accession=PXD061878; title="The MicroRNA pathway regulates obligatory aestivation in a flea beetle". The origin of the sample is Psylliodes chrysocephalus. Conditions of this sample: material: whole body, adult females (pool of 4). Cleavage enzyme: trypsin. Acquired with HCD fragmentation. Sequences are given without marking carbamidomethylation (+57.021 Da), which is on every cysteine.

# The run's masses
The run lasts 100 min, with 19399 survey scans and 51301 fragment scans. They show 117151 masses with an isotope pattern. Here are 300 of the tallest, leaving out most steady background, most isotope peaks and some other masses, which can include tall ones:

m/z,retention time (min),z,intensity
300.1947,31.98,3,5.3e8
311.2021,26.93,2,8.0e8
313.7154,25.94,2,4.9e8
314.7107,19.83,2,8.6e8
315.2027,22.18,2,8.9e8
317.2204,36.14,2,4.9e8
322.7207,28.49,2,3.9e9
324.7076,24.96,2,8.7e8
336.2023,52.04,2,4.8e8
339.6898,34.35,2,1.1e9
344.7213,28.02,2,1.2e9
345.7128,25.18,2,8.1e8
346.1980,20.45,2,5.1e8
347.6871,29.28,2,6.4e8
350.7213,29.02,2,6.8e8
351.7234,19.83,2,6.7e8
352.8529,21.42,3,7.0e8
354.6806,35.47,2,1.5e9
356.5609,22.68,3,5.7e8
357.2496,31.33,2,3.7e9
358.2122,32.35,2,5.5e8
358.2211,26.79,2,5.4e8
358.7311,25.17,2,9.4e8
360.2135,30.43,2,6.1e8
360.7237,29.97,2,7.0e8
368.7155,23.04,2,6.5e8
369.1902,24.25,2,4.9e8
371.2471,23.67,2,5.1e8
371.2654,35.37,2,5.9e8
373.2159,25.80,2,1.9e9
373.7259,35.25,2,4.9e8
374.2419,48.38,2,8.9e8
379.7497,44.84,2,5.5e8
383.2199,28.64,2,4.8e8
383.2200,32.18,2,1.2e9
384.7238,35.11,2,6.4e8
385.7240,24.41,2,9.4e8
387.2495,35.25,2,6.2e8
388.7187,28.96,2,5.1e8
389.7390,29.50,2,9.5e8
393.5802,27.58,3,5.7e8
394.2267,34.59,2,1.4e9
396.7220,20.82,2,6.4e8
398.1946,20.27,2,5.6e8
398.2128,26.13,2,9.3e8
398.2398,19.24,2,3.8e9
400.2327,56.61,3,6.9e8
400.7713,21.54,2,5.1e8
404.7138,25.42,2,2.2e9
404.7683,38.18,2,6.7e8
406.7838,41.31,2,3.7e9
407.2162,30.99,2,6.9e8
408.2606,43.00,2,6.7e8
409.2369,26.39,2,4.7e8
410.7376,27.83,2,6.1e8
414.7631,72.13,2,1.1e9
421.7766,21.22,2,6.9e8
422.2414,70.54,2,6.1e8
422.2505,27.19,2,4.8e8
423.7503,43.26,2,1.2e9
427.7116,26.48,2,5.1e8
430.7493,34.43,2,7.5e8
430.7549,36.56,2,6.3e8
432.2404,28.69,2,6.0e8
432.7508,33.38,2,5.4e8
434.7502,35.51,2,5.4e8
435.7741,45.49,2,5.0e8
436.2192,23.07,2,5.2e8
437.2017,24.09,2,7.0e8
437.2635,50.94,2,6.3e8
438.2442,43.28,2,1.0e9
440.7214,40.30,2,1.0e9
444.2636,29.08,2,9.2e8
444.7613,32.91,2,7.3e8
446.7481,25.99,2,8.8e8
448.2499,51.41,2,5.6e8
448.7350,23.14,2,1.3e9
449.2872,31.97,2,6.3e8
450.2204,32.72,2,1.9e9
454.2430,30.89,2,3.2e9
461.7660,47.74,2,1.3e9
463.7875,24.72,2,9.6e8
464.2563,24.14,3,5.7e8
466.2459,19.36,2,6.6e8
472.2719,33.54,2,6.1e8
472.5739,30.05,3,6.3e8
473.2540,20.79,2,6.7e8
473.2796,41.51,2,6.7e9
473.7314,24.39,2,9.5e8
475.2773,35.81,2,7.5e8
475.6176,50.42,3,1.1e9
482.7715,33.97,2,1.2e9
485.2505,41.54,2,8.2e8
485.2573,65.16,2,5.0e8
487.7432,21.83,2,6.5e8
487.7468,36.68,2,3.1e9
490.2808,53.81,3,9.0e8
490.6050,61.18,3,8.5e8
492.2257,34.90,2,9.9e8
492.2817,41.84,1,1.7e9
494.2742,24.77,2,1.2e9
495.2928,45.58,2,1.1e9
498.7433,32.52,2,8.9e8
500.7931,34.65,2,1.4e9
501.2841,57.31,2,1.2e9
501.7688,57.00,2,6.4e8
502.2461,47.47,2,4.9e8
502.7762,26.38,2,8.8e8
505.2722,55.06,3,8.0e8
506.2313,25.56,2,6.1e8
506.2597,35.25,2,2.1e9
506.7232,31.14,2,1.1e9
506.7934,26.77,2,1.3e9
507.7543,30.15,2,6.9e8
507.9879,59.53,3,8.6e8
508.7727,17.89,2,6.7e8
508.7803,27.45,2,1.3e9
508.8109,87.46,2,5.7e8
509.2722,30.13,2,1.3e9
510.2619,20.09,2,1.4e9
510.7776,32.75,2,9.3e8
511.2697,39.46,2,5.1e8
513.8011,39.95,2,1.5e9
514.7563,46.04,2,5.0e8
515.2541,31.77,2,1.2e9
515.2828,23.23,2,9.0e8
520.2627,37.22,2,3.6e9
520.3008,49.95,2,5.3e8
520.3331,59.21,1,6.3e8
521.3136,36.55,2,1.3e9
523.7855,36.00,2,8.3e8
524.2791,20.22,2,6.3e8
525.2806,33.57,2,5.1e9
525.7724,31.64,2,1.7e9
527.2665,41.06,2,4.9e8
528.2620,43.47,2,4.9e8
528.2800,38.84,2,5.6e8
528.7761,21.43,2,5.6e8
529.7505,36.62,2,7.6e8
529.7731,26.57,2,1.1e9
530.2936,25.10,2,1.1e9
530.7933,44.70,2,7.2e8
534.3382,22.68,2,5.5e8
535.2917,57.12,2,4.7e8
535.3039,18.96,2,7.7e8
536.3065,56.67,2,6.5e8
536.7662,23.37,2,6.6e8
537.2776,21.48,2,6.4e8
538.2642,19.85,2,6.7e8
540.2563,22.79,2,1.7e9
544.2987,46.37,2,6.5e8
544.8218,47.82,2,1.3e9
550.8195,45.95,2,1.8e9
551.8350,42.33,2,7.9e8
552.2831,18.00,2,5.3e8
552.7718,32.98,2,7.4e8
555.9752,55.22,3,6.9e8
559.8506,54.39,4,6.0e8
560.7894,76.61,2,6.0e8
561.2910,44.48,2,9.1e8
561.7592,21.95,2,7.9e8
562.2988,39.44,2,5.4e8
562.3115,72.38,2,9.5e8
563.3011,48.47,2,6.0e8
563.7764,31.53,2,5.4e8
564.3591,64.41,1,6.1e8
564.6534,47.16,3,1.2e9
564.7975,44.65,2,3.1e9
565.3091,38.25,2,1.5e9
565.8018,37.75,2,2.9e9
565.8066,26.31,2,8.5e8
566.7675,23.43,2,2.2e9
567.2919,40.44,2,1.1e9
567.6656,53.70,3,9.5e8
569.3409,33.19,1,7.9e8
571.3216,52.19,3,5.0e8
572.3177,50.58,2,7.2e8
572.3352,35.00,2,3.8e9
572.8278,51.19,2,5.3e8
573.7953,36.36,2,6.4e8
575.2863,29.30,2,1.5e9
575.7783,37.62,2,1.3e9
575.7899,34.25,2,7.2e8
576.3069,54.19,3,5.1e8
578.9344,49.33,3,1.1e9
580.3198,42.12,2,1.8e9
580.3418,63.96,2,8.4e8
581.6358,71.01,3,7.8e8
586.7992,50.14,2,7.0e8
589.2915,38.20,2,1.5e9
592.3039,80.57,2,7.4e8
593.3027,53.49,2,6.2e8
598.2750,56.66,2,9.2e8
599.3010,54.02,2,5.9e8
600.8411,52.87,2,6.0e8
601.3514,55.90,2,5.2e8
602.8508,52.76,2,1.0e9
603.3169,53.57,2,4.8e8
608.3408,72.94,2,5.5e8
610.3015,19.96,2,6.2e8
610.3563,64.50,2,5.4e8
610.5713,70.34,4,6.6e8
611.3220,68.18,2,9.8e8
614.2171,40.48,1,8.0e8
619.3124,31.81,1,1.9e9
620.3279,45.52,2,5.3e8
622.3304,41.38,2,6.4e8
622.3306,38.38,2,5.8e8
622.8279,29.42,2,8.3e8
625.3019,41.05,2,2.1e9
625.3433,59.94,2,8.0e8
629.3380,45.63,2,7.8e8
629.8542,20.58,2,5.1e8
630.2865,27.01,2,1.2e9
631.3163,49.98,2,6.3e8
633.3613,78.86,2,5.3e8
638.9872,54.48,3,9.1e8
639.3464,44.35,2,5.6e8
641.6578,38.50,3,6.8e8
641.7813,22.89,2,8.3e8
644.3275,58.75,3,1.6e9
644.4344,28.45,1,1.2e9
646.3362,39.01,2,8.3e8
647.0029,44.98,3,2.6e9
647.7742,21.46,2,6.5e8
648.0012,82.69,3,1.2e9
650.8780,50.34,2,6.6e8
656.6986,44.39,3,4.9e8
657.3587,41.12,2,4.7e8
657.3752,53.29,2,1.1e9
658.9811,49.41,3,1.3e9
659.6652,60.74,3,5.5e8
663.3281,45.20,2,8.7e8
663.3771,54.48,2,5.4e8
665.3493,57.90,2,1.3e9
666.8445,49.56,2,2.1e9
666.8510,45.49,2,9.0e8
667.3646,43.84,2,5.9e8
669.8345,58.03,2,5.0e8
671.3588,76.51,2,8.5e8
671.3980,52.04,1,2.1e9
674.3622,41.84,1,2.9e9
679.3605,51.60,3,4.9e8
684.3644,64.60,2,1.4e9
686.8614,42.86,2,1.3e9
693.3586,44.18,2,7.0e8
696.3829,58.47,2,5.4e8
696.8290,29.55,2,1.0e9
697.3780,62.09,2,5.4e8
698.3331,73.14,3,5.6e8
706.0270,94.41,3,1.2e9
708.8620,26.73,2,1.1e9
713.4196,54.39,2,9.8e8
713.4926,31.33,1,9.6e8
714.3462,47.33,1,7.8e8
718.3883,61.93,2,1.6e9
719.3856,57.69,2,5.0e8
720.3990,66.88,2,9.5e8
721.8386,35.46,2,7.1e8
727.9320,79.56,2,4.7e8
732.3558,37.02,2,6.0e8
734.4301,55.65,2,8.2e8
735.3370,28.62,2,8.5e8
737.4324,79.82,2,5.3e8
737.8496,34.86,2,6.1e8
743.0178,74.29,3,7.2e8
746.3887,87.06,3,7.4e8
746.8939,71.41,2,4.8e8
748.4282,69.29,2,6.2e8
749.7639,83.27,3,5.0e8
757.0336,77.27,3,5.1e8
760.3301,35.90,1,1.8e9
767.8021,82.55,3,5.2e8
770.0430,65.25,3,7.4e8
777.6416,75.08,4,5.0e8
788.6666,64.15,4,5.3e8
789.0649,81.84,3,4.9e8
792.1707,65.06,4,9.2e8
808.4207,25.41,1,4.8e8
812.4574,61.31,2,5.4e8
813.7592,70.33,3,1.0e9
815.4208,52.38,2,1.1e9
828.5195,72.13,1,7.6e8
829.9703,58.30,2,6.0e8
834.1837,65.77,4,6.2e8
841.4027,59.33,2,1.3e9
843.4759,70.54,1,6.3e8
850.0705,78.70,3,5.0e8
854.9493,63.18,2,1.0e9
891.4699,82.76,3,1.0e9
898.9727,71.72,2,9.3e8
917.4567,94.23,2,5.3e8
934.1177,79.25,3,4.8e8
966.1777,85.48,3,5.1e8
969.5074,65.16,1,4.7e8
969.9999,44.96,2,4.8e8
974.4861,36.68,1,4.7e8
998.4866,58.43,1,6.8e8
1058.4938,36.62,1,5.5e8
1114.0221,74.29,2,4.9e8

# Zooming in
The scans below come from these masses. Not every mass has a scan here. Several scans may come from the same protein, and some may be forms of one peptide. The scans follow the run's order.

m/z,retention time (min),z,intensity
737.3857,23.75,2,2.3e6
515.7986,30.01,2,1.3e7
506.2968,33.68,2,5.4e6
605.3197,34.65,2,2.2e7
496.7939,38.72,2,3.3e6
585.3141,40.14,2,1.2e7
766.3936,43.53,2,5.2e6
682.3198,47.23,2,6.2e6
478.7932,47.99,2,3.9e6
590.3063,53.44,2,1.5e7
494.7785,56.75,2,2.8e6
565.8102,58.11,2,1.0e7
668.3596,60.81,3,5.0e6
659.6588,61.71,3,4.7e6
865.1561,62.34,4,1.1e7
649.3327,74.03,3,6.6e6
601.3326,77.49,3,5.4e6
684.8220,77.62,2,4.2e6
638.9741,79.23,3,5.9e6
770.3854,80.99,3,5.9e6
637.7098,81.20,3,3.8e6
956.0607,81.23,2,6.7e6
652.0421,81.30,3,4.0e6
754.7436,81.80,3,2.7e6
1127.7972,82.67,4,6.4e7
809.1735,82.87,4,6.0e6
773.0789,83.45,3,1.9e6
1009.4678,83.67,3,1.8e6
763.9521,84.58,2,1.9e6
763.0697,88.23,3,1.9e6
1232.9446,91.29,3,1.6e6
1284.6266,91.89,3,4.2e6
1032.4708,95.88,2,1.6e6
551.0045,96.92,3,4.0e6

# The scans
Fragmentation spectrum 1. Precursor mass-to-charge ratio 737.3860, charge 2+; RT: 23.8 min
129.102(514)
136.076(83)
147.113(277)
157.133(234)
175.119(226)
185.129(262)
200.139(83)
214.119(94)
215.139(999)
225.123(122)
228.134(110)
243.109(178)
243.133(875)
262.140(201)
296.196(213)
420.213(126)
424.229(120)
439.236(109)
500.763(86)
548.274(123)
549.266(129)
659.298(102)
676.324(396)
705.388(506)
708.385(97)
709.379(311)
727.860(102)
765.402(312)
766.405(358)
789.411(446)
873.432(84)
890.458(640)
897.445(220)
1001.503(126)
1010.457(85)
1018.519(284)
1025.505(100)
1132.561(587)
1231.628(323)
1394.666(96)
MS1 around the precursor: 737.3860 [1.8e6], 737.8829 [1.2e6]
Peak assignments: y1 = 147.113, y2 = 262.140, y4 = 420.213, y6 = 676.324, y7 = 789.411, y8 = 890.458, y9 = 1018.519, y10 = 1132.561, y11 = 1231.628, b2 = 243.133, y1-H2O = 129.102, y6-NH3 = 659.298, y8-NH3 = 873.432, b2-H2O = 225.123, a2 = 215.139, internal-VN = 214.119, internal-NQ = 243.109
Top candidate: ELVNQTIQQSADK - 0.90
Source protein: KASH domain-containing protein (PSYICH_LOCUS12718, A0A9P0D983)

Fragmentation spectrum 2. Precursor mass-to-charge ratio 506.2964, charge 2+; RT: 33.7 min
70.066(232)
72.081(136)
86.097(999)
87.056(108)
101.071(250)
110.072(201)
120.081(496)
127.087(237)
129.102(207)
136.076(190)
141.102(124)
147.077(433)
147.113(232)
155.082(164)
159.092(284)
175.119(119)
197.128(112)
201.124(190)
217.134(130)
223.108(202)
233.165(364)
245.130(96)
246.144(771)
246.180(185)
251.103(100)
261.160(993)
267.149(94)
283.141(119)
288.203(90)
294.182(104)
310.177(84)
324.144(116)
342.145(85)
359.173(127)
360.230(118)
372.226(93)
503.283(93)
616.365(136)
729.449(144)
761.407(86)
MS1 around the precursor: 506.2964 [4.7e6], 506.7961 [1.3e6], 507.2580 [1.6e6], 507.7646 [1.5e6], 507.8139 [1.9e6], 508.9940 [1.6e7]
Peak assignments: y1 = 147.113, y4 = 503.283, y5 = 616.365, y6 = 729.449, b2 = 155.082, b3 = 283.141, y1-H2O = 129.102, a2 = 127.087, imm. P = 70.066, imm. L/I = 86.097, imm. N = 87.056, imm. Q = 101.071
Top candidate: GPQLLENLK - 0.99
Source protein: KASH domain-containing protein (PSYICH_LOCUS12718, A0A9P0D983)

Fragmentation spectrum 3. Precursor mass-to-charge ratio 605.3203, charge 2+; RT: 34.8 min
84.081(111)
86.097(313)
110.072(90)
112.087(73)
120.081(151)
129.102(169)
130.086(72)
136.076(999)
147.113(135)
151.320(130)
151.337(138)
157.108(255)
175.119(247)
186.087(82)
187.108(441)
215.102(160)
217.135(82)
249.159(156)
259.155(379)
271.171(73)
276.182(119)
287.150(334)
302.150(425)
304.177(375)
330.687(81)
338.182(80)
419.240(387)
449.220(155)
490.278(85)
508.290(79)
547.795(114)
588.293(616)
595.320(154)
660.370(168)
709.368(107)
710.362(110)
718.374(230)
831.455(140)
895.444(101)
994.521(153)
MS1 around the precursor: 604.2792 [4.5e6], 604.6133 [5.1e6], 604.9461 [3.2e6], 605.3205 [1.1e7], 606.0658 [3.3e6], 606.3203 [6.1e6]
Peak assignments: y1 = 147.113, y6 = 718.374, y7 = 831.455, y8 = 994.521, b2 = 215.102, y1-H2O = 129.102, y1-NH3 = 130.086, a2 = 187.108, imm. K-NH3 = 84.081, imm. L/I = 86.097, imm. Y = 136.076
Top candidate: DVYLNNELTK via the M+1 peak - 0.80
Source protein: KASH domain-containing protein (PSYICH_LOCUS12718, A0A9P0D983), if the peptide is right

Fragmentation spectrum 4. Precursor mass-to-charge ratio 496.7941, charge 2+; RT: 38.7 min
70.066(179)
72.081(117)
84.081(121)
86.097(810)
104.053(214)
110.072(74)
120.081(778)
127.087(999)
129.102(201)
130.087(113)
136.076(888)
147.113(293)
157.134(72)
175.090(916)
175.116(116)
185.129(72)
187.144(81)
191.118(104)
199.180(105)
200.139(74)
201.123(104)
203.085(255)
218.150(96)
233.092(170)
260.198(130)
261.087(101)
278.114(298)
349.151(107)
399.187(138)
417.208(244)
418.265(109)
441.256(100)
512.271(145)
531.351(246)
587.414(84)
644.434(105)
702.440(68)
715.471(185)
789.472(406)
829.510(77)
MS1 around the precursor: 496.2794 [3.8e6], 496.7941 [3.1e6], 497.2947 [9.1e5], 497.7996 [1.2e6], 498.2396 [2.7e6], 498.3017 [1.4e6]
Peak assignments: y1 = 147.113, y2 = 218.150, y4 = 418.265, y5 = 531.351, y6 = 644.434, y7 = 715.471, y8 = 829.510, b2 = 278.114, b3 = 349.151, y1-H2O = 129.102, y1-NH3 = 130.087, y2-H2O = 200.139, y2-NH3 = 201.123, b2-NH3 = 261.087, imm. K-NH3 = 84.081, imm. L/I = 86.097, imm. Y = 136.076
Top candidate: YNAILSLAK - 0.99
Source protein: KASH domain-containing protein (PSYICH_LOCUS12718, A0A9P0D983)

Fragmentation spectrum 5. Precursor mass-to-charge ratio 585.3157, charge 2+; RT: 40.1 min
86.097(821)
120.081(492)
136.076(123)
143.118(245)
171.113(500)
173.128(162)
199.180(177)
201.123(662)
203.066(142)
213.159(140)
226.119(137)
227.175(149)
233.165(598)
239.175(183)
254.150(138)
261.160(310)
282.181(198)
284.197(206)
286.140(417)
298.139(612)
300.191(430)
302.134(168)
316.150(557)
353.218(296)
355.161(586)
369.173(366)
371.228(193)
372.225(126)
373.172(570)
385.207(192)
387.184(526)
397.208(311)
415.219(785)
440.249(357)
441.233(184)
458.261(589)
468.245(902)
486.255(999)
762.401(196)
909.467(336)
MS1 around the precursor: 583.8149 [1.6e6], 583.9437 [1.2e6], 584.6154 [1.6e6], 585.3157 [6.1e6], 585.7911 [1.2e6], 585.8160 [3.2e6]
Peak assignments: y7 = 762.401, y8 = 909.467, b2 = 261.160, a2 = 233.165, imm. L/I = 86.097, imm. F = 120.081
Top candidate: IFFSTEANIK - 0.60
Source protein: KASH domain-containing protein (PSYICH_LOCUS12718, A0A9P0D983), if the peptide is right

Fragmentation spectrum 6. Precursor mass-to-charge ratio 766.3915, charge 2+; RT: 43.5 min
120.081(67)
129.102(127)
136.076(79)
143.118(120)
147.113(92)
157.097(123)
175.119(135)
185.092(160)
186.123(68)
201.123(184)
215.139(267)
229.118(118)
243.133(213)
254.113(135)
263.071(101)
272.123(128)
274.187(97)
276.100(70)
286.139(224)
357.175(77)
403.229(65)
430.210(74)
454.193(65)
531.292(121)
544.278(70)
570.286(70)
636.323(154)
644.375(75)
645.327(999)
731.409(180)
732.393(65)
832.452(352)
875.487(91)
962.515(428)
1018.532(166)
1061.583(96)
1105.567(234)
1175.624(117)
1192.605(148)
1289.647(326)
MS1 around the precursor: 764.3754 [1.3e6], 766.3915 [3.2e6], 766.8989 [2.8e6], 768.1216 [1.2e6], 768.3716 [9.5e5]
Peak assignments: y1 = 175.119, y2 = 274.187, y3 = 403.229, y4 = 531.292, y5 = 644.375, y6 = 731.409, y7 = 832.452, y8 = 1018.532, y9 = 1105.567, y10 = 1192.605, y11 = 1289.647, y11^2+ = 645.327, b2 = 243.133, y9-H2O^2+ = 544.278, y11-H2O^2+ = 636.323, a2 = 215.139, internal-PS-CO = 157.097, internal-PS = 185.092, internal-SI = 201.123, internal-PSS-H2O = 254.113, internal-PSS = 272.123
Top candidate: IEPSSWTSIQEVR - 0.99
Source protein: KASH domain-containing protein (PSYICH_LOCUS12718, A0A9P0D983)
Probably co-isolated: DLGANVSTDNSLVVK [z=2] - y1 = 147.113, b2 = 229.118, b3 = 286.139, b4 = 357.175, b6 = 570.286, y8 = 875.487, y9 = 962.515, y10 = 1061.583, y11 = 1175.624

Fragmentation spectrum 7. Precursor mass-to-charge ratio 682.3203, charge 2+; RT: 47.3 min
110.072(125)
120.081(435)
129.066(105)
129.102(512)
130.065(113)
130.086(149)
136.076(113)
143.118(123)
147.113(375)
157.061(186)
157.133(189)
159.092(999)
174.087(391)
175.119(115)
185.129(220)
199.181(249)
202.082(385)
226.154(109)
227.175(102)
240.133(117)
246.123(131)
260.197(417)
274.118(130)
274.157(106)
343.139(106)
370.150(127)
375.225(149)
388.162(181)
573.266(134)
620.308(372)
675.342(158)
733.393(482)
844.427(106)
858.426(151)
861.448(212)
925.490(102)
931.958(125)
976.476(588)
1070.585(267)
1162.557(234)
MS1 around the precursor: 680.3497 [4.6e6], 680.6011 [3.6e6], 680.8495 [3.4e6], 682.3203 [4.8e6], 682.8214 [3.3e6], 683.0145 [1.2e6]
Peak assignments: y1 = 147.113, y2 = 260.197, y3 = 375.225, y5 = 620.308, y6 = 733.393, y7 = 861.448, y8 = 976.476, y9 = 1162.557, b2 = 202.082, b3 = 388.162, y1-H2O = 129.102, y1-NH3 = 130.086, y7-NH3 = 844.427, y9-NH3^2+ = 573.266, b3-H2O = 370.150, a2 = 174.087, internal-SW-CO = 246.123, internal-SW = 274.118, imm. W = 159.092
Top candidate: NSWDQINMDIK - 0.99
Source protein: KASH domain-containing protein (PSYICH_LOCUS12718, A0A9P0D983)

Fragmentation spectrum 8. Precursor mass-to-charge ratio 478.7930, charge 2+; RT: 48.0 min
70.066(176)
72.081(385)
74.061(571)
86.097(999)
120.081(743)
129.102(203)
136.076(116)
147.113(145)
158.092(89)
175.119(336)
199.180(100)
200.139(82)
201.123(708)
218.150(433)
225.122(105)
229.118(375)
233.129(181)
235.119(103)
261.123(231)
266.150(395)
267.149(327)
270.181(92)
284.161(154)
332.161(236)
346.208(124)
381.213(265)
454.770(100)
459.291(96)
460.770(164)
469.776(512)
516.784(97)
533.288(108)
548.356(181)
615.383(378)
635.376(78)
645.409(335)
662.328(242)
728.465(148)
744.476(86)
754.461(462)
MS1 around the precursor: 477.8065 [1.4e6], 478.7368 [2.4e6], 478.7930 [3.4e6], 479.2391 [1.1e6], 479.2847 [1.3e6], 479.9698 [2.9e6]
Peak assignments: y1 = 147.113, y3 = 346.208, y4 = 459.291, y6 = 615.383, y7 = 728.465, b2 = 229.118, y1-H2O = 129.102, b4-H2O = 381.213, a2 = 201.123, internal-IGV = 270.181, imm. V = 72.081, imm. L/I = 86.097
Top candidate: DLIGVIAQK - 0.90; DLIGVIQAK - 0.10
The order of two neighbouring residues is in doubt.
Source protein: KASH domain-containing protein (PSYICH_LOCUS12718, A0A9P0D983)

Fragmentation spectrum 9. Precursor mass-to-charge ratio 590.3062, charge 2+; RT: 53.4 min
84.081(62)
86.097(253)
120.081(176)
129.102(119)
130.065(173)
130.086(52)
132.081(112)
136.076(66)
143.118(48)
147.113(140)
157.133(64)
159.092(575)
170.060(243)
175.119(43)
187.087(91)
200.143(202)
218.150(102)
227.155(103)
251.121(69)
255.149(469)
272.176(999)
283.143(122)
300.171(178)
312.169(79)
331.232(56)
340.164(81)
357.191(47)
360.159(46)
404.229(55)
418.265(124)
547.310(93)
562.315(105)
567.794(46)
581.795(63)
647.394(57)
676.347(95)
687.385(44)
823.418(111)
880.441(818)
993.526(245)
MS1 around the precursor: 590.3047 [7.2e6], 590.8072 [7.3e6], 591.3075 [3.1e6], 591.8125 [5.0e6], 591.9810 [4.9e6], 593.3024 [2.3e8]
Peak assignments: y1 = 147.113, y2 = 218.150, y3 = 331.232, y4 = 418.265, y5 = 547.310, y6 = 676.347, y7 = 823.418, y8 = 880.441, y9 = 993.526, b2 = 300.171, b3 = 357.191, y1-H2O = 129.102, y1-NH3 = 130.086, a2 = 272.176, parent-NH3^2+ = 581.795, imm. K-NH3 = 84.081, imm. L/I = 86.097, imm. F = 120.081, imm. W = 159.092
Top candidate: WLGFEESLAK - 0.99
Source protein: KASH domain-containing protein (PSYICH_LOCUS12718, A0A9P0D983)

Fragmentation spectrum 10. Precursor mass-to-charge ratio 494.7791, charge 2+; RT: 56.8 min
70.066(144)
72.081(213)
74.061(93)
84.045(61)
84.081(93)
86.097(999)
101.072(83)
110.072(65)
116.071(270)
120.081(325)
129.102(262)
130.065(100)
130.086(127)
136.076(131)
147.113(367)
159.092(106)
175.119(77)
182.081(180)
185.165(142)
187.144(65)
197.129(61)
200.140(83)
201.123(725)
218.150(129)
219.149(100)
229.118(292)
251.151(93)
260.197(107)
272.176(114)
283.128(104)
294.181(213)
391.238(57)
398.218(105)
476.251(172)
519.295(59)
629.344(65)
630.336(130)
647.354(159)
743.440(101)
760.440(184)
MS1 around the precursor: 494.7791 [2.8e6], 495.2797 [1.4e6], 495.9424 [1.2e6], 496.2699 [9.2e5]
Peak assignments: y1 = 147.113, y2 = 260.197, y3 = 391.238, y4 = 519.295, y5 = 647.354, y6 = 760.440, b2 = 229.118, y1-H2O = 129.102, y1-NH3 = 130.086, a2 = 201.123, imm. Q-NH3 = 84.045, imm. K-NH3 = 84.081, imm. L/I = 86.097, imm. Q = 101.072
Top candidate: DLIQQMLK - 0.99
Source protein: Peripheral plasma membrane protein CASK (PSYICH_LOCUS9904, A0A9P0CWG9)

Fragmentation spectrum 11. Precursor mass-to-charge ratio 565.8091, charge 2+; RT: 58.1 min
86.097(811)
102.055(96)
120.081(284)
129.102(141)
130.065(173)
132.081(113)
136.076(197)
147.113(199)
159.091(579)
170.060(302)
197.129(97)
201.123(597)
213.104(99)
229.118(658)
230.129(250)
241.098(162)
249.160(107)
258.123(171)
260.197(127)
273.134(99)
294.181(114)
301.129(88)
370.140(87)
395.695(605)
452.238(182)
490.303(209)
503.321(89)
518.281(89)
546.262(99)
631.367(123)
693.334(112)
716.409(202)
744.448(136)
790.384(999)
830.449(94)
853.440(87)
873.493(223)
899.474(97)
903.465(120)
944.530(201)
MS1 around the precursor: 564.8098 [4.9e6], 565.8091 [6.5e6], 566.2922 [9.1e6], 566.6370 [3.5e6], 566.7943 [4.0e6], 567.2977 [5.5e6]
Peak assignments: y1 = 147.113, y2 = 260.197, y4 = 518.281, y5 = 631.367, y6 = 744.448, y7 = 873.493, y8 = 944.530, b2 = 258.123, y1-H2O = 129.102, a2 = 230.129, imm. L/I = 86.097, imm. E = 102.055, imm. W = 159.091
Top candidate: WAELLEEIK - 0.99
Source protein: KASH domain-containing protein (PSYICH_LOCUS12718, A0A9P0D983)

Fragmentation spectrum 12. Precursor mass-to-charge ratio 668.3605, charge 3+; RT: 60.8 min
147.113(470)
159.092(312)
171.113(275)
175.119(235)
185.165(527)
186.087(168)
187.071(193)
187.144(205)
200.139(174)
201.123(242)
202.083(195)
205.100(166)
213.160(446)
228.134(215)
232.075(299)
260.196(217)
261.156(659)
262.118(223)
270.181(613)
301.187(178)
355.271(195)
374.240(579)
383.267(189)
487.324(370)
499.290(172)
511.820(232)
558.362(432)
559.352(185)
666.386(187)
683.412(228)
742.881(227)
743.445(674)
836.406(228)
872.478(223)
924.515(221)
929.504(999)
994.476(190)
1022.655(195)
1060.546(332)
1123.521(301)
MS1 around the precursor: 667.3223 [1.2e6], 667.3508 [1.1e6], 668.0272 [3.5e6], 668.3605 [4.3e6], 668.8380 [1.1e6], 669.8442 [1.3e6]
Peak assignments: y1 = 147.113, y2 = 261.156, y3 = 374.240, y4 = 487.324, y5 = 558.362, y7 = 743.445, y8 = 872.478, y9 = 929.504, y10 = 1060.546, b2 = 171.113, b3 = 270.181, b4 = 383.267, b7 = 683.412, b7-NH3 = 666.386, b10-H2O = 924.515, a4 = 355.271, internal-VI-CO = 185.165, internal-GQ = 186.087, internal-GE = 187.071, internal-LN-CO = 200.139, internal-IS = 201.123, internal-SN = 202.083, internal-VI = 213.160, internal-LN = 228.134
Top candidate: LGVISNVSATMGEGQALLNK via the M+1 peak - 0.99
Source protein: KASH domain-containing protein (PSYICH_LOCUS12718, A0A9P0D983)

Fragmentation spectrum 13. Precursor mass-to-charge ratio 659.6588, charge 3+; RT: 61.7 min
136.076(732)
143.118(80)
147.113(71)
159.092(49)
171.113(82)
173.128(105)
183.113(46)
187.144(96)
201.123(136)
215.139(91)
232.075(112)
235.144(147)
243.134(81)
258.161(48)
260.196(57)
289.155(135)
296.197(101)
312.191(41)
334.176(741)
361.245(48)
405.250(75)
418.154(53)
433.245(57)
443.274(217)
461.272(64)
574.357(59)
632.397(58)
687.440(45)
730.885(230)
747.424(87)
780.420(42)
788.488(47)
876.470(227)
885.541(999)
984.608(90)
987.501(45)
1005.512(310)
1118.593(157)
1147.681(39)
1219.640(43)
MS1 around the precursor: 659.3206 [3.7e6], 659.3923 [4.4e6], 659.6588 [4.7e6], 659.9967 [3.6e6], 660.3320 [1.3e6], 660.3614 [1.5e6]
Peak assignments: y1 = 147.113, y2 = 260.196, y3^2+ = 187.144, y11 = 1219.640, imm. Y = 136.076, imm. W = 159.092
Top candidate: SPSPMWAPGQNTYADILK via the M+1 peak - 0.50; ACWVPDDKEGFLLGEIK - 0.15
Another sequence also explains some of the peaks.
Source protein: KASH domain-containing protein (PSYICH_LOCUS12718, A0A9P0D983), if the peptide is right

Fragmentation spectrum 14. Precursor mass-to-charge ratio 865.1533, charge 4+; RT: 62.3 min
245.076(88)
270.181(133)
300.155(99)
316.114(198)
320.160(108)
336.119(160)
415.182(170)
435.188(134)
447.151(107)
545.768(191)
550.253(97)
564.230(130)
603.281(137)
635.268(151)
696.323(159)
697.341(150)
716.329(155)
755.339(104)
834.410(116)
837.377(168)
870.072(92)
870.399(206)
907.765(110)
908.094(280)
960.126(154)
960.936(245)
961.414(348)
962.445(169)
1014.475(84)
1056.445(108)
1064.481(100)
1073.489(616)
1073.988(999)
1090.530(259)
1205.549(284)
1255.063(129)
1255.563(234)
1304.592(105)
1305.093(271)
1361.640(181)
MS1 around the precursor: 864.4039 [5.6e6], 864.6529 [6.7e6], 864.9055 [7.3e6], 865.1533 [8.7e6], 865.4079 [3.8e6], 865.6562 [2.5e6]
Peak assignments: no ion series assigned
Top candidate: unassigned

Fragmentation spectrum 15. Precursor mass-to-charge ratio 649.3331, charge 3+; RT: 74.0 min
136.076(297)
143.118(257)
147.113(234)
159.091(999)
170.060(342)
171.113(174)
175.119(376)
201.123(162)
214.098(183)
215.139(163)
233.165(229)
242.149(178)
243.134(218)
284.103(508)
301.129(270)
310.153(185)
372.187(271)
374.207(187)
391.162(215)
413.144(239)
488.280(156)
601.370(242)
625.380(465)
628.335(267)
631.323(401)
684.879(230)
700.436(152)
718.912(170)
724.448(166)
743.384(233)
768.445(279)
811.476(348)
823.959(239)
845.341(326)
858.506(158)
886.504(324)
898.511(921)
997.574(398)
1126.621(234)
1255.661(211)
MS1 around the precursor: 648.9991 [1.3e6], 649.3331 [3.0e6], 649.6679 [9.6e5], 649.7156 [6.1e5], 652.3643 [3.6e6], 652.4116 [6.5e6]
Peak assignments: y1 = 175.119, y5 = 625.380, y6 = 724.448, y7 = 811.476, y8 = 898.511, y9 = 997.574, y10 = 1126.621, y11 = 1255.661, y11^2+ = 628.335, y12^2+ = 684.879, b2 = 301.129, b2-NH3 = 284.103, b3-NH3 = 413.144, internal-LE-CO = 215.139, internal-LE = 243.134, internal-NEF = 391.162, imm. W = 159.091
Top candidate: WNEFLEEVSSVSHLIR via the M+1 peak - 0.99
Source protein: KASH domain-containing protein (PSYICH_LOCUS12718, A0A9P0D983)

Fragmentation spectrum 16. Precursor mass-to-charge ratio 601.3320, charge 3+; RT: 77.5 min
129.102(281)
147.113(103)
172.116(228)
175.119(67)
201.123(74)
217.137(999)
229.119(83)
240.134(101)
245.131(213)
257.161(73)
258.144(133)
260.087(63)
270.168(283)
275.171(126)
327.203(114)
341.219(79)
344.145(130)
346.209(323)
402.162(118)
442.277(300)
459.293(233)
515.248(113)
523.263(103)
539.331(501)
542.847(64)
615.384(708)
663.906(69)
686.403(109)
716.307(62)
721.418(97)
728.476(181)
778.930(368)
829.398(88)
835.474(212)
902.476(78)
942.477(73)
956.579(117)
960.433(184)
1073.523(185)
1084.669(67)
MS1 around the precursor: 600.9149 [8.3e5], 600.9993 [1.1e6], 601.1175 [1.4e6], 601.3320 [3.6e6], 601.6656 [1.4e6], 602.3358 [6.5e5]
Peak assignments: y1 = 147.113, y2 = 275.171, y3 = 346.209, y4 = 459.293, y6 = 615.384, y7 = 728.476, y9 = 956.579, y10 = 1084.669, y10^2+ = 542.847, y12^2+ = 663.906, y13^2+ = 721.418, y14^2+ = 778.930, y15^2+ = 835.474, b2 = 245.131, b8 = 960.433, b9 = 1073.523, y1-H2O = 129.102, y2-H2O = 257.161, y2-NH3 = 258.144, a2 = 217.137, internal-LD-CO = 201.123, internal-LD = 229.119, internal-GVIA = 341.219, internal-LDD = 344.145
Top candidate: MLDDLEKDLIGVIAQK via the M+1 peak - 0.99
Source protein: KASH domain-containing protein (PSYICH_LOCUS12718, A0A9P0D983)

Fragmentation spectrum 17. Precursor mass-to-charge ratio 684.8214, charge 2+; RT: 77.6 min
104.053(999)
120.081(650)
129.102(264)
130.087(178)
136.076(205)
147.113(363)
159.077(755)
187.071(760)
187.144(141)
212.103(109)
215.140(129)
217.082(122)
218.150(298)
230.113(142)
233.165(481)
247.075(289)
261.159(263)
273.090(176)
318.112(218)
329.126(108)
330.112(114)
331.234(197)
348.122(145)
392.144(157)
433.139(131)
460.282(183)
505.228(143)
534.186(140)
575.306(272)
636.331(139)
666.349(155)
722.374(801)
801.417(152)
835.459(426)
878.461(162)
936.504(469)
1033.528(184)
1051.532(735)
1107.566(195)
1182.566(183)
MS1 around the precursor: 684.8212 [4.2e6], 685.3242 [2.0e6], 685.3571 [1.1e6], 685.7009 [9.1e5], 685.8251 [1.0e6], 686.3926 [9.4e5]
Peak assignments: y1 = 147.113, y2 = 218.150, y3 = 331.234, y4 = 460.282, y5 = 575.306, y6 = 722.374, y7 = 835.459, y8 = 936.504, y9 = 1051.532, y10 = 1182.566, b2 = 187.071, b3 = 318.112, b4 = 433.139, b5 = 534.186, y1-H2O = 129.102, y1-NH3 = 130.087, y9-H2O = 1033.528, a2 = 159.077, internal-TL-CO = 187.144, internal-TL = 215.140, internal-DT = 217.082, internal-LF-CO = 233.165, internal-MD = 247.075, internal-LF = 261.159, internal-MDT-H2O = 330.112, internal-MDT = 348.122, internal-FDE = 392.144, internal-LFDE = 505.228, imm. M = 104.053, imm. F = 120.081
Top candidate: DAMDTLFDEIAK - 0.99
Source protein: KASH domain-containing protein (PSYICH_LOCUS12718, A0A9P0D983)

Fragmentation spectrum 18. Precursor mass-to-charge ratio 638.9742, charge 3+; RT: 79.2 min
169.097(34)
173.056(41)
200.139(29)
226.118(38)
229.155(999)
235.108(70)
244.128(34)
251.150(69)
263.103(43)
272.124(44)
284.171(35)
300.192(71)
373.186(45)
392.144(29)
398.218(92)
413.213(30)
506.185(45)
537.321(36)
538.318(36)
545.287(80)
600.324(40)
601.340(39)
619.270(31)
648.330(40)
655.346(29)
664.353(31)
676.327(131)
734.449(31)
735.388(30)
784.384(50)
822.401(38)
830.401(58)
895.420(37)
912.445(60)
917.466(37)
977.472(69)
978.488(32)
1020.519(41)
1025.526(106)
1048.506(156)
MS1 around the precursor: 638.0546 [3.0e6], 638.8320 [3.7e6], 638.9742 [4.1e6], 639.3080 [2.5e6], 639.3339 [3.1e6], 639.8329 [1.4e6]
Peak assignments: y2 = 284.171, y3 = 413.213, y5 = 655.346, y6 = 784.384, y7 = 912.445, y8 = 1025.526, y13^2+ = 822.401, b2 = 173.056, b3 = 272.124, y7-NH3 = 895.420, a3 = 244.128
Top candidate: DGVDFENILQELEEHK - 0.99
Source protein: KASH domain-containing protein (PSYICH_LOCUS12718, A0A9P0D983)

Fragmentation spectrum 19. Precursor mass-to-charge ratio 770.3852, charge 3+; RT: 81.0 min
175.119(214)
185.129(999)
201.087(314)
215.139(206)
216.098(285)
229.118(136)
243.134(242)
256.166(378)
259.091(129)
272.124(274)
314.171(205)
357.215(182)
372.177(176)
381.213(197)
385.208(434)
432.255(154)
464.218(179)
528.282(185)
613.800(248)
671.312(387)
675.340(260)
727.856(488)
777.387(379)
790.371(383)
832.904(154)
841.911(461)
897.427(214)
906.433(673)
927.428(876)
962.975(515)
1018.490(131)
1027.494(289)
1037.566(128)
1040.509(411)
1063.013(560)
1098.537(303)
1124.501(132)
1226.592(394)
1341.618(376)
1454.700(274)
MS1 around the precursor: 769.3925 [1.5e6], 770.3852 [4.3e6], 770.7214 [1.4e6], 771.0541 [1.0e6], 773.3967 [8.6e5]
Peak assignments: y1 = 175.119, y4 = 432.255, y6 = 675.340, y7 = 790.371, y8 = 927.428, y8^2+ = 464.218, y9 = 1040.509, y10 = 1226.592, y10^2+ = 613.800, y11 = 1341.618, y11^2+ = 671.312, y12 = 1454.700, y12^2+ = 727.856, y13^2+ = 777.387, y14^2+ = 841.911, y15^2+ = 906.433, y16^2+ = 962.975, y17^2+ = 1027.494, y18^2+ = 1063.013, y19^2+ = 1098.537, b2 = 185.129, b3 = 256.166, b4 = 385.208, b18^2+ = 1018.490, y14-H2O^2+ = 832.904, y15-H2O^2+ = 897.427, a4 = 357.215, internal-AE = 201.087, internal-EL-CO = 215.139, internal-EV = 229.118, internal-EL = 243.134, internal-EE = 259.091, internal-AAE = 272.124, internal-AEL = 314.171, internal-ELE = 372.177, internal-LDWL = 528.282
Top candidate: IAAELEEVLDWLHDNESAVR - 0.99
Source protein: KASH domain-containing protein (PSYICH_LOCUS12718, A0A9P0D983)

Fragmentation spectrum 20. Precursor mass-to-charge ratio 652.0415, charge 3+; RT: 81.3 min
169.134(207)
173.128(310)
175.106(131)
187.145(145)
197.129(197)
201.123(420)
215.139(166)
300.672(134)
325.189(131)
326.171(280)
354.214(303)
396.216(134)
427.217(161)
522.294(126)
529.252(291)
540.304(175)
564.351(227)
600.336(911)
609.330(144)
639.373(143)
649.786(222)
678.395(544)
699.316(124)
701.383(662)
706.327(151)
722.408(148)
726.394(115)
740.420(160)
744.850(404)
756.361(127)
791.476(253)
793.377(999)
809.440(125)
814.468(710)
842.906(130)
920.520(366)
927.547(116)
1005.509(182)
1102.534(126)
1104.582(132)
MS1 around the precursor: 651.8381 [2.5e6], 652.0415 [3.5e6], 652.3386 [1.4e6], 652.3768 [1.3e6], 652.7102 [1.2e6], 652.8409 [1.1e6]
Peak assignments: y5 = 600.336, y5^2+ = 300.672, y6 = 701.383, y7 = 814.468, y8 = 927.547, b2 = 201.123, b7 = 740.420, b6-H2O = 609.330, b7-H2O = 722.408, a2 = 173.128, internal-PVE = 326.171, internal-PVET = 427.217, internal-PVETI = 540.304, internal-PVETIV = 639.373
Top candidate: ISPVETIVSTIITPVEQK - 0.90
Source protein: KASH domain-containing protein (PSYICH_LOCUS12718, A0A9P0D983)

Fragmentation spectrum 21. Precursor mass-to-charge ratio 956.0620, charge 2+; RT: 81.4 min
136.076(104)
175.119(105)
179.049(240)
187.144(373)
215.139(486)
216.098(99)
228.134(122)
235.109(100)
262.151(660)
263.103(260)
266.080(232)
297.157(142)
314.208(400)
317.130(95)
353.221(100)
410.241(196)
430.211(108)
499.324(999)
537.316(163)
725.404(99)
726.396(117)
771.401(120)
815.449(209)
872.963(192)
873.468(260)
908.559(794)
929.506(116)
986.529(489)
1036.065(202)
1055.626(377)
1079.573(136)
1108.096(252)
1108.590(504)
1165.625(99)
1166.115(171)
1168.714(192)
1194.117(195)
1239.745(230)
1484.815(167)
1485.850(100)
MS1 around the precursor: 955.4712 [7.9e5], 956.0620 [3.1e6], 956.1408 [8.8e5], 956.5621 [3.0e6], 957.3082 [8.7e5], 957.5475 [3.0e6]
Peak assignments: y5 = 499.324, y9 = 908.559, y10 = 1055.626, y11 = 1168.714, y12 = 1239.745, b2 = 215.139, b3 = 314.208, b7-H2O = 725.404, a2 = 187.144, internal-IN = 228.134, internal-PQA = 297.157, internal-NMA = 317.130, internal-AIPA = 353.221, internal-PQAI = 410.241, internal-INMA = 430.211
Top candidate: TIVINMALFPQAIPAALK - 0.90
Source protein: Ribosome-recycling factor, mitochondrial (PSYICH_LOCUS2944, A0A9P0G7U2)

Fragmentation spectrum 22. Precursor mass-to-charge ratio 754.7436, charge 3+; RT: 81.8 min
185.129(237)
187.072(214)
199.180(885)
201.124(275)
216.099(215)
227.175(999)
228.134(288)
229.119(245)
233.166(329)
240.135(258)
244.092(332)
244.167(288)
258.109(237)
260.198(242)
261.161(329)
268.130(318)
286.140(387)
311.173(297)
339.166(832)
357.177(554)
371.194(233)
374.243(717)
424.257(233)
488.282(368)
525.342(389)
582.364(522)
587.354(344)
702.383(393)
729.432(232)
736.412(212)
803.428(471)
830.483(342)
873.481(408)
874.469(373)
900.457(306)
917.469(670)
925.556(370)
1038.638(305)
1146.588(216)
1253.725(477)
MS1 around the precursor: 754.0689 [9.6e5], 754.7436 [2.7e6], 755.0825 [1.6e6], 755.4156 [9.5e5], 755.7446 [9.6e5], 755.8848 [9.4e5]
Peak assignments: y2 = 260.198, y4 = 488.282, y5 = 587.354, y6 = 702.383, y7 = 803.428, y8 = 917.469, b2 = 227.175, b3 = 374.243, b7 = 873.481, y8-NH3 = 900.457, a2 = 199.180, internal-LQD = 357.177, internal-LEQ = 371.194
Top candidate: LLFLEQELQDLNTDVNNLK via the M+3 peak - 0.90
Source protein: KASH domain-containing protein (PSYICH_LOCUS12718, A0A9P0D983)

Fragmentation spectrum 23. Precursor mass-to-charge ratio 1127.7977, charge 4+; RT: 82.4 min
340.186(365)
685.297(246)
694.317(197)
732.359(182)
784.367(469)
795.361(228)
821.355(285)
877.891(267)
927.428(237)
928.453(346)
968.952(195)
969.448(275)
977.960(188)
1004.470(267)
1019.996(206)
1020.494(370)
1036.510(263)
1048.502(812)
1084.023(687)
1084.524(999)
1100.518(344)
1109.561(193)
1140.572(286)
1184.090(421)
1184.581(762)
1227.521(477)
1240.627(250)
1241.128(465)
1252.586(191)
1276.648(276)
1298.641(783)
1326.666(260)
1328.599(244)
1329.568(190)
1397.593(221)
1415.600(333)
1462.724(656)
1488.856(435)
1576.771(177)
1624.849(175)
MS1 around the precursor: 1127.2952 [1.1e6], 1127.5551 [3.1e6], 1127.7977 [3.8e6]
Peak assignments: y6 = 694.317, y7 = 795.361, y9 = 1036.510, y11 = 1252.586, y13 = 1462.724, y14 = 1576.771, y18^2+ = 1019.996, y19^2+ = 1048.502, y20^2+ = 1084.023, y21^2+ = 1140.572, y22^2+ = 1184.090, y23^2+ = 1240.627, y25^2+ = 1326.666, b8 = 821.355, b11 = 1227.521, b13 = 1415.600, b16^2+ = 877.891, b17^2+ = 927.428, b18^2+ = 977.960, b13-H2O = 1397.593, b18-H2O^2+ = 968.952, b18-NH3^2+ = 969.448, b19-H2O^2+ = 1004.470, internal-PEL = 340.186, y18^2+ M+1 = 1020.494, y20^2+ M+1 = 1084.524, y23^2+ M+1 = 1241.128
Top candidate: NDANPATHCFVTSPELVTALSIAGSLDFNPLTDQLTSCDGKK via the M+3 peak - 0.90

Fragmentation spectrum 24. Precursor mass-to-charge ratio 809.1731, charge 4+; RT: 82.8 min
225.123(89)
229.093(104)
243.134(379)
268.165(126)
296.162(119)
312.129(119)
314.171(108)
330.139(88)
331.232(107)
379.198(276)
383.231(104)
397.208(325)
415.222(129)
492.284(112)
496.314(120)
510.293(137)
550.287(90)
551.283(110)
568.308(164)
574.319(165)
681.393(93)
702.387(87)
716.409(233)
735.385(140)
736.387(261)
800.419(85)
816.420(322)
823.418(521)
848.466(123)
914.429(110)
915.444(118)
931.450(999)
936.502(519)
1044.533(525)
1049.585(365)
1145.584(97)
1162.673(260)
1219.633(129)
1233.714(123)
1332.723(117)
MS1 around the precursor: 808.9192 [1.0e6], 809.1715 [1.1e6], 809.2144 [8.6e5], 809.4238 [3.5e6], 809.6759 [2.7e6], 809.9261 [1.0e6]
Peak assignments: y3 = 331.232, y5 = 574.319, y6 = 702.387, y7 = 816.420, y8 = 931.450, y9 = 1044.533, y10 = 1145.584, y14^2+ = 800.419, b2 = 243.134, b3 = 314.171, b4 = 415.222, y8-NH3 = 914.429, b2-H2O = 225.123, b3-H2O = 296.162, b4-H2O = 397.208, b5-H2O = 510.293, internal-NN = 229.093, internal-NNT-H2O = 312.129, internal-NNT = 330.139
Top candidate: ELATLEELLQNHLELINNTLDNQNEALK via the M+1 peak - 0.85
Source protein: KASH domain-containing protein (PSYICH_LOCUS12718, A0A9P0D983)

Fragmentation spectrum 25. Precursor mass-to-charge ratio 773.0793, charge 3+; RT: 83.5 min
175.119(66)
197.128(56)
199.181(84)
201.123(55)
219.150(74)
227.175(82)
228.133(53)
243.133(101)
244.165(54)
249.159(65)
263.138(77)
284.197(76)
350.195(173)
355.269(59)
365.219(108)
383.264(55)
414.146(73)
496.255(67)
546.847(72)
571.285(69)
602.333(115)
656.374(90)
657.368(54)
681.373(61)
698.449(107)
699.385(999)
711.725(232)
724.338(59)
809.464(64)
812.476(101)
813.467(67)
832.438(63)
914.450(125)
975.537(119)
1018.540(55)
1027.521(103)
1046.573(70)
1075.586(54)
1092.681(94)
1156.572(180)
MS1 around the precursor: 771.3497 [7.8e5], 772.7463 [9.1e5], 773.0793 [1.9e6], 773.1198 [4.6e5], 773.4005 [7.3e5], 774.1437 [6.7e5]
Peak assignments: y6 = 602.333, y7 = 699.385, y7^2+ = 350.195, y8 = 812.476, y9 = 975.537, y10 = 1046.573, b3 = 284.197, b4 = 383.264, b9 = 914.450, b10 = 1027.521, b11 = 1156.572, a4 = 355.269, internal-VT = 201.123, internal-EL = 243.133, internal-PPAV = 365.219, internal-PPAVM = 496.255
Top candidate: LGLVTDDAELELAYLPPAVMGK via the M+2 peak - 0.90
Source protein: DUF4776 domain-containing protein (PSYICH_LOCUS2925, A0A9P0CJW3)

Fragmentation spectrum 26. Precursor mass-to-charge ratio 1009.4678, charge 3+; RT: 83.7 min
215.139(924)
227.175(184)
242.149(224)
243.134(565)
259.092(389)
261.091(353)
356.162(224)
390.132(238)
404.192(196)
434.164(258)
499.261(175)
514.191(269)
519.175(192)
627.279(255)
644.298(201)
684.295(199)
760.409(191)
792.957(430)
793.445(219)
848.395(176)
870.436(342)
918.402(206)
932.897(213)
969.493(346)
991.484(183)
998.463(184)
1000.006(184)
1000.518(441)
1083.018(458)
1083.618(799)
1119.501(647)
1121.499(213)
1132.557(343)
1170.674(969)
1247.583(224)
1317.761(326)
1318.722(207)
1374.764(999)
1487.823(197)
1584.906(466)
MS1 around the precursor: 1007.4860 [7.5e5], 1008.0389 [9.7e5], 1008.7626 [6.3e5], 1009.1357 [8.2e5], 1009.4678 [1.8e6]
Peak assignments: y4 = 499.261, y7 = 870.436, y8 = 969.493, y9 = 1132.557, y10 = 1247.583, y18^2+ = 1083.018, b2 = 243.134, y15-NH3^2+ = 932.897, b3-H2O = 356.162, a2 = 215.139, internal-MEE = 390.132, internal-MEEE = 519.175
Top candidate: EIMEEEVGLLQEDFDN[+0.9840]YVEELNHTK via the M+2 peak - 0.85; EIMEEEVGLLQEDFDNYVEELNHTK via the M+3 peak - 0.05
A deamidated peptide is hard to tell from a heavier isotope of the unmodified one.
Source protein: KASH domain-containing protein (PSYICH_LOCUS12718, A0A9P0D983)

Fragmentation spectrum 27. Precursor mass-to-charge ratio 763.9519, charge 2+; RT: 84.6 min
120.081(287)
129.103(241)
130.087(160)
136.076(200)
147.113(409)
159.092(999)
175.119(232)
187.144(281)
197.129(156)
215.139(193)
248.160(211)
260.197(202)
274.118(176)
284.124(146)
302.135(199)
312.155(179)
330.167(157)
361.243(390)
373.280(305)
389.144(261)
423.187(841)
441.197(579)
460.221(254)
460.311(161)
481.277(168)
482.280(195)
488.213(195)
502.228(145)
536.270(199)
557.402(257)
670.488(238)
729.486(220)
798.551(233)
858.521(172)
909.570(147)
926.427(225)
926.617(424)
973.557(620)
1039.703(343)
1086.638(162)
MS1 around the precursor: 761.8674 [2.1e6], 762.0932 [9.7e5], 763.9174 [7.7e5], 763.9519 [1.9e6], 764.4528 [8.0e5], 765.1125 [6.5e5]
Peak assignments: y1 = 147.113, y2 = 260.197, y3 = 373.280, y5 = 557.402, y6 = 670.488, y7 = 798.551, y8 = 926.617, y9 = 1039.703, b3 = 302.135, b4 = 488.213, y1-H2O = 129.103, y1-NH3 = 130.087, y8-NH3 = 909.570, b3-H2O = 284.124, a4 = 460.221, internal-SDW = 389.144, internal-SDWL = 502.228, imm. W = 159.092
Top candidate: VSDWLQQIAILIK - 0.99
Source protein: KASH domain-containing protein (PSYICH_LOCUS12718, A0A9P0D983)

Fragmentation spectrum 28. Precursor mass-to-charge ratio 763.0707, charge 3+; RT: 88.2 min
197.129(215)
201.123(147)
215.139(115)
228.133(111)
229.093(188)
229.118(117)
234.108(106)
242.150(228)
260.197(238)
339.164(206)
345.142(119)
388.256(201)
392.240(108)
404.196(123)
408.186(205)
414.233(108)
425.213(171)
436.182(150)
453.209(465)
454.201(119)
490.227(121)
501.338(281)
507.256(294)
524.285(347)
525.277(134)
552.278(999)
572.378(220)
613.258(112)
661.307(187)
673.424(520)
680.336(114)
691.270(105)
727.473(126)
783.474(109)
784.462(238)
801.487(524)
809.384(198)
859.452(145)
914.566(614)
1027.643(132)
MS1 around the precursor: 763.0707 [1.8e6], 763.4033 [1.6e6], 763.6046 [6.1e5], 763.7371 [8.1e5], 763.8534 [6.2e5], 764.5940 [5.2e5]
Peak assignments: y2 = 260.197, y3 = 388.256, y4 = 501.338, y5 = 572.378, y6 = 673.424, y7 = 801.487, y8 = 914.566, y9 = 1027.643, b3 = 339.164, b4 = 453.209, b5 = 552.278, b6 = 680.336, b7 = 809.384, y7-H2O = 783.474, y7-NH3 = 784.462, y7-H2O^2+ = 392.240, y15-H2O^2+ = 859.452, b4-NH3 = 436.182, a2 = 197.129, a4 = 425.213, a5 = 524.285, internal-SL = 201.123, internal-LN = 228.133, internal-NN = 229.093, internal-LQ = 242.150, internal-QES = 345.142, internal-LQTA = 414.233
Top candidate: [-17.0265]-QLNNVQESYNSLLQTALQIK - 0.99
Source protein: KASH domain-containing protein (PSYICH_LOCUS12718, A0A9P0D983)

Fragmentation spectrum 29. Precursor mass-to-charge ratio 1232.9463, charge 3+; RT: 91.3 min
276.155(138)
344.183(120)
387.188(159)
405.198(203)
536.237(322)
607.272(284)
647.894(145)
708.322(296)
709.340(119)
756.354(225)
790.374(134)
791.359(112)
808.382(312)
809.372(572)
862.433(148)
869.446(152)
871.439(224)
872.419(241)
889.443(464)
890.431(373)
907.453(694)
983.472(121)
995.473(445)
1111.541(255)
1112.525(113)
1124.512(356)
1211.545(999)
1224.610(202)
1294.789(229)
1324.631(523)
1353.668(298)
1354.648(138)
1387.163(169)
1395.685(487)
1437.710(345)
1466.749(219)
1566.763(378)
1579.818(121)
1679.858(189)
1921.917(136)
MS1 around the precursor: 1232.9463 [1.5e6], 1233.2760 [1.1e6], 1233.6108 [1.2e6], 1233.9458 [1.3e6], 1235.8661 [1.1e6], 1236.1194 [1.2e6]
Peak assignments: y2 = 276.155, y3 = 405.198, y4 = 536.237, y5 = 607.272, y6 = 708.322, y7 = 809.372, y9 = 995.473, y10 = 1124.512, y11 = 1211.545, y12 = 1324.631, y13 = 1437.710, y14 = 1566.763, y15 = 1679.858, y17 = 1921.917, y25^2+ = 1395.685, b7 = 808.382, b8 = 907.453, y3-H2O = 387.188, y25-NH3^2+ = 1387.163, b7-H2O = 790.374, b7-NH3 = 791.359, b8-H2O = 889.443, b8-NH3 = 890.431
Top candidate: YTTSQNLVPSDISQQLNQLELLSESVTTAMEEK - 0.99
Source protein: KASH domain-containing protein (PSYICH_LOCUS12718, A0A9P0D983)

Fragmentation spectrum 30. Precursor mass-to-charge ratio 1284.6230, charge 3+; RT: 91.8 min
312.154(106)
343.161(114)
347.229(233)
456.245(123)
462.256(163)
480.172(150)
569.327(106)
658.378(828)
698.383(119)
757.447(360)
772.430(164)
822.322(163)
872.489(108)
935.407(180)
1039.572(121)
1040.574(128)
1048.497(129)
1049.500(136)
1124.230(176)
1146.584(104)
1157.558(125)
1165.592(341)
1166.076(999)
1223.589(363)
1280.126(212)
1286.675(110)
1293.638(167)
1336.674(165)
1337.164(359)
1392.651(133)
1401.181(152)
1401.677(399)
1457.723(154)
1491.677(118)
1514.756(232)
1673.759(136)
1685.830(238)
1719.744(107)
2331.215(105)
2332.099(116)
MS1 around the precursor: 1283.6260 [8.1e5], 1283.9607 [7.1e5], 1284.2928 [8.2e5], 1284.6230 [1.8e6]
Peak assignments: no ion series assigned
Top candidate: unknown

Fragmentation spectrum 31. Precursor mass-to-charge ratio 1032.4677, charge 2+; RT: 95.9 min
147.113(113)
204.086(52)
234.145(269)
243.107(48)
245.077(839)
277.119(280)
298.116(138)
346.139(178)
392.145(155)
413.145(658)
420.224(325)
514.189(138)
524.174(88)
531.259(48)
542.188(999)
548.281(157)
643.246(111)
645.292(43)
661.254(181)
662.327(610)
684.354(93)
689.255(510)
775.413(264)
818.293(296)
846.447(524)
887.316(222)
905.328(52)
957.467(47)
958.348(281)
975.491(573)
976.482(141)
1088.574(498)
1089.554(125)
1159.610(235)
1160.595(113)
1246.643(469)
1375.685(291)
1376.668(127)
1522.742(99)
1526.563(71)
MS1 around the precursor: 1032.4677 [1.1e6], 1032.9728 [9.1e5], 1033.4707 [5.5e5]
Peak assignments: y1 = 147.113, y2 = 234.145, y3 = 420.224, y4 = 548.281, y5 = 662.327, y6 = 775.413, y7 = 846.447, y8 = 975.491, y9 = 1088.574, y10 = 1159.610, y11 = 1246.643, y12 = 1375.685, y13 = 1522.742, b2 = 298.116, b3 = 413.145, b4 = 542.188, b5 = 689.255, b6 = 818.293, b7 = 905.328, y4-NH3 = 531.259, y5-NH3 = 645.292, b4-H2O = 524.174, b7-H2O = 887.316, b8-H2O = 958.348, a4 = 514.189, internal-NQ = 243.107, internal-DE = 245.077, internal-EF = 277.119, internal-DEF = 392.145
Top candidate: [-17.0265]-QWDEFESALEALNQWSK - 0.99
Source protein: KASH domain-containing protein (PSYICH_LOCUS12718, A0A9P0D983)

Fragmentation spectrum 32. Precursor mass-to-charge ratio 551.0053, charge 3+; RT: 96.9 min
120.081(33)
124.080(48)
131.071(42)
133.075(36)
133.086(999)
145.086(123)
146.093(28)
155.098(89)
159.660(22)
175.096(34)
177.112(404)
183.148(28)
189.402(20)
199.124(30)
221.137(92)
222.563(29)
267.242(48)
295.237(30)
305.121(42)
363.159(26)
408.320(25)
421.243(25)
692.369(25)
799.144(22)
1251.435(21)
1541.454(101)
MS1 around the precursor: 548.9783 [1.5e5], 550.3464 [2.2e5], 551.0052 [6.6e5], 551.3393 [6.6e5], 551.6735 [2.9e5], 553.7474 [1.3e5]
Peak assignments: no ion series assigned
Top candidate: none found

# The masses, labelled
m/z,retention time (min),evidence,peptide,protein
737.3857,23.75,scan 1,ELVNQTIQQSADK,KASH domain-containing protein (A0A9P0D983)
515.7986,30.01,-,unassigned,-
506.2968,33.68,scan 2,GPQLLENLK,KASH domain-containing protein (A0A9P0D983)
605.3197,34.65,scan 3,DVYLNNELTK via the M+1 peak (uncertain),"KASH domain-containing protein (A0A9P0D983), if the peptide is right"
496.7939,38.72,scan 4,YNAILSLAK,KASH domain-containing protein (A0A9P0D983)
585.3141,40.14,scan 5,IFFSTEANIK (uncertain),"KASH domain-containing protein (A0A9P0D983), if the peptide is right"
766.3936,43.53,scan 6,IEPSSWTSIQEVR,KASH domain-containing protein (A0A9P0D983)
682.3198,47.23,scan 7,NSWDQINMDIK,KASH domain-containing protein (A0A9P0D983)
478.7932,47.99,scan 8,DLIGVIAQK,KASH domain-containing protein (A0A9P0D983)
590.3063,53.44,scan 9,WLGFEESLAK,KASH domain-containing protein (A0A9P0D983)
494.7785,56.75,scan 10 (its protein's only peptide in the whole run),DLIQQMLK,Peripheral plasma membrane protein CASK (A0A9P0CWG9) (rests on one peptide)
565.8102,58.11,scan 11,WAELLEEIK,KASH domain-containing protein (A0A9P0D983)
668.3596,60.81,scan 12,LGVISNVSATMGEGQALLNK via the M+1 peak,KASH domain-containing protein (A0A9P0D983)
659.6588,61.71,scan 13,SPSPMWAPGQNTYADILK via the M+1 peak (only a guess),"KASH domain-containing protein (A0A9P0D983), if the peptide is right"
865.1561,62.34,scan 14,unassigned,-
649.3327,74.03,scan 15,WNEFLEEVSSVSHLIR via the M+1 peak,KASH domain-containing protein (A0A9P0D983)
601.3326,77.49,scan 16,MLDDLEKDLIGVIAQK via the M+1 peak,KASH domain-containing protein (A0A9P0D983)
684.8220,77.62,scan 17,DAMDTLFDEIAK,KASH domain-containing protein (A0A9P0D983)
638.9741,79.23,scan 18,DGVDFENILQELEEHK,KASH domain-containing protein (A0A9P0D983)
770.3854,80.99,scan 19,IAAELEEVLDWLHDNESAVR,KASH domain-containing protein (A0A9P0D983)
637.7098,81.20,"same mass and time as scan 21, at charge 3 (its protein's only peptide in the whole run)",TIVINMALFPQAIPAALK,"Ribosome-recycling factor, mitochondrial (A0A9P0G7U2) (rests on one peptide)"
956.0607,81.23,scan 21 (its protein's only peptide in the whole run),TIVINMALFPQAIPAALK,"Ribosome-recycling factor, mitochondrial (A0A9P0G7U2) (rests on one peptide)"
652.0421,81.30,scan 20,ISPVETIVSTIITPVEQK,KASH domain-containing protein (A0A9P0D983)
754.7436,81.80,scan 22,LLFLEQELQDLNTDVNNLK via the M+3 peak,KASH domain-containing protein (A0A9P0D983)
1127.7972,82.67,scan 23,NDANPATHCFVTSPELVTALSIAGSLDFNPLTDQLTSCDGKK via the M+3 peak,-
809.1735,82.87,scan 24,ELATLEELLQNHLELINNTLDNQNEALK via the M+1 peak,KASH domain-containing protein (A0A9P0D983)
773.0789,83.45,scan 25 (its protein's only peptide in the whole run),LGLVTDDAELELAYLPPAVMGK via the M+2 peak,DUF4776 domain-containing protein (A0A9P0CJW3) (rests on one peptide)
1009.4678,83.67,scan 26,EIMEEEVGLLQEDFDN[+0.9840]YVEELNHTK via the M+2 peak,KASH domain-containing protein (A0A9P0D983)
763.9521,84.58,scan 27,VSDWLQQIAILIK,KASH domain-containing protein (A0A9P0D983)
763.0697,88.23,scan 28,[-17.0265]-QLNNVQESYNSLLQTALQIK,KASH domain-containing protein (A0A9P0D983)
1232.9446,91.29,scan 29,YTTSQNLVPSDISQQLNQLELLSESVTTAMEEK,KASH domain-containing protein (A0A9P0D983)
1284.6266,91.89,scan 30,unassigned,-
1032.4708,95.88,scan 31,[-17.0265]-QWDEFESALEALNQWSK,KASH domain-containing protein (A0A9P0D983)
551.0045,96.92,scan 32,unassigned,-

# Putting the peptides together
- Scans 1, 2, 4, 6, 7, 8, 9, 11, 12, 15, 16, 17, 18, 19, 20, 22, 24, 26, 27, 28, 29 and 31: 22 peptides of KASH domain-containing protein (PSYICH_LOCUS12718, A0A9P0D983). These scans cover residues 2145-2153, 2174-2218, 2438-2450, 2852-2863, 2875-2884, 3301-3309, 3526-3538, 3919-3943, 4038-4046, 4517-4536, 4565-4575, 4778-4797, 4997-5012, 5659-5678, 5786-5801, 5812-5824, 6149-6181, 13463-13480, 15146-15161 and 15567-15585 of its 17371 residues. Scans 3, 5 and 13 may belong here too.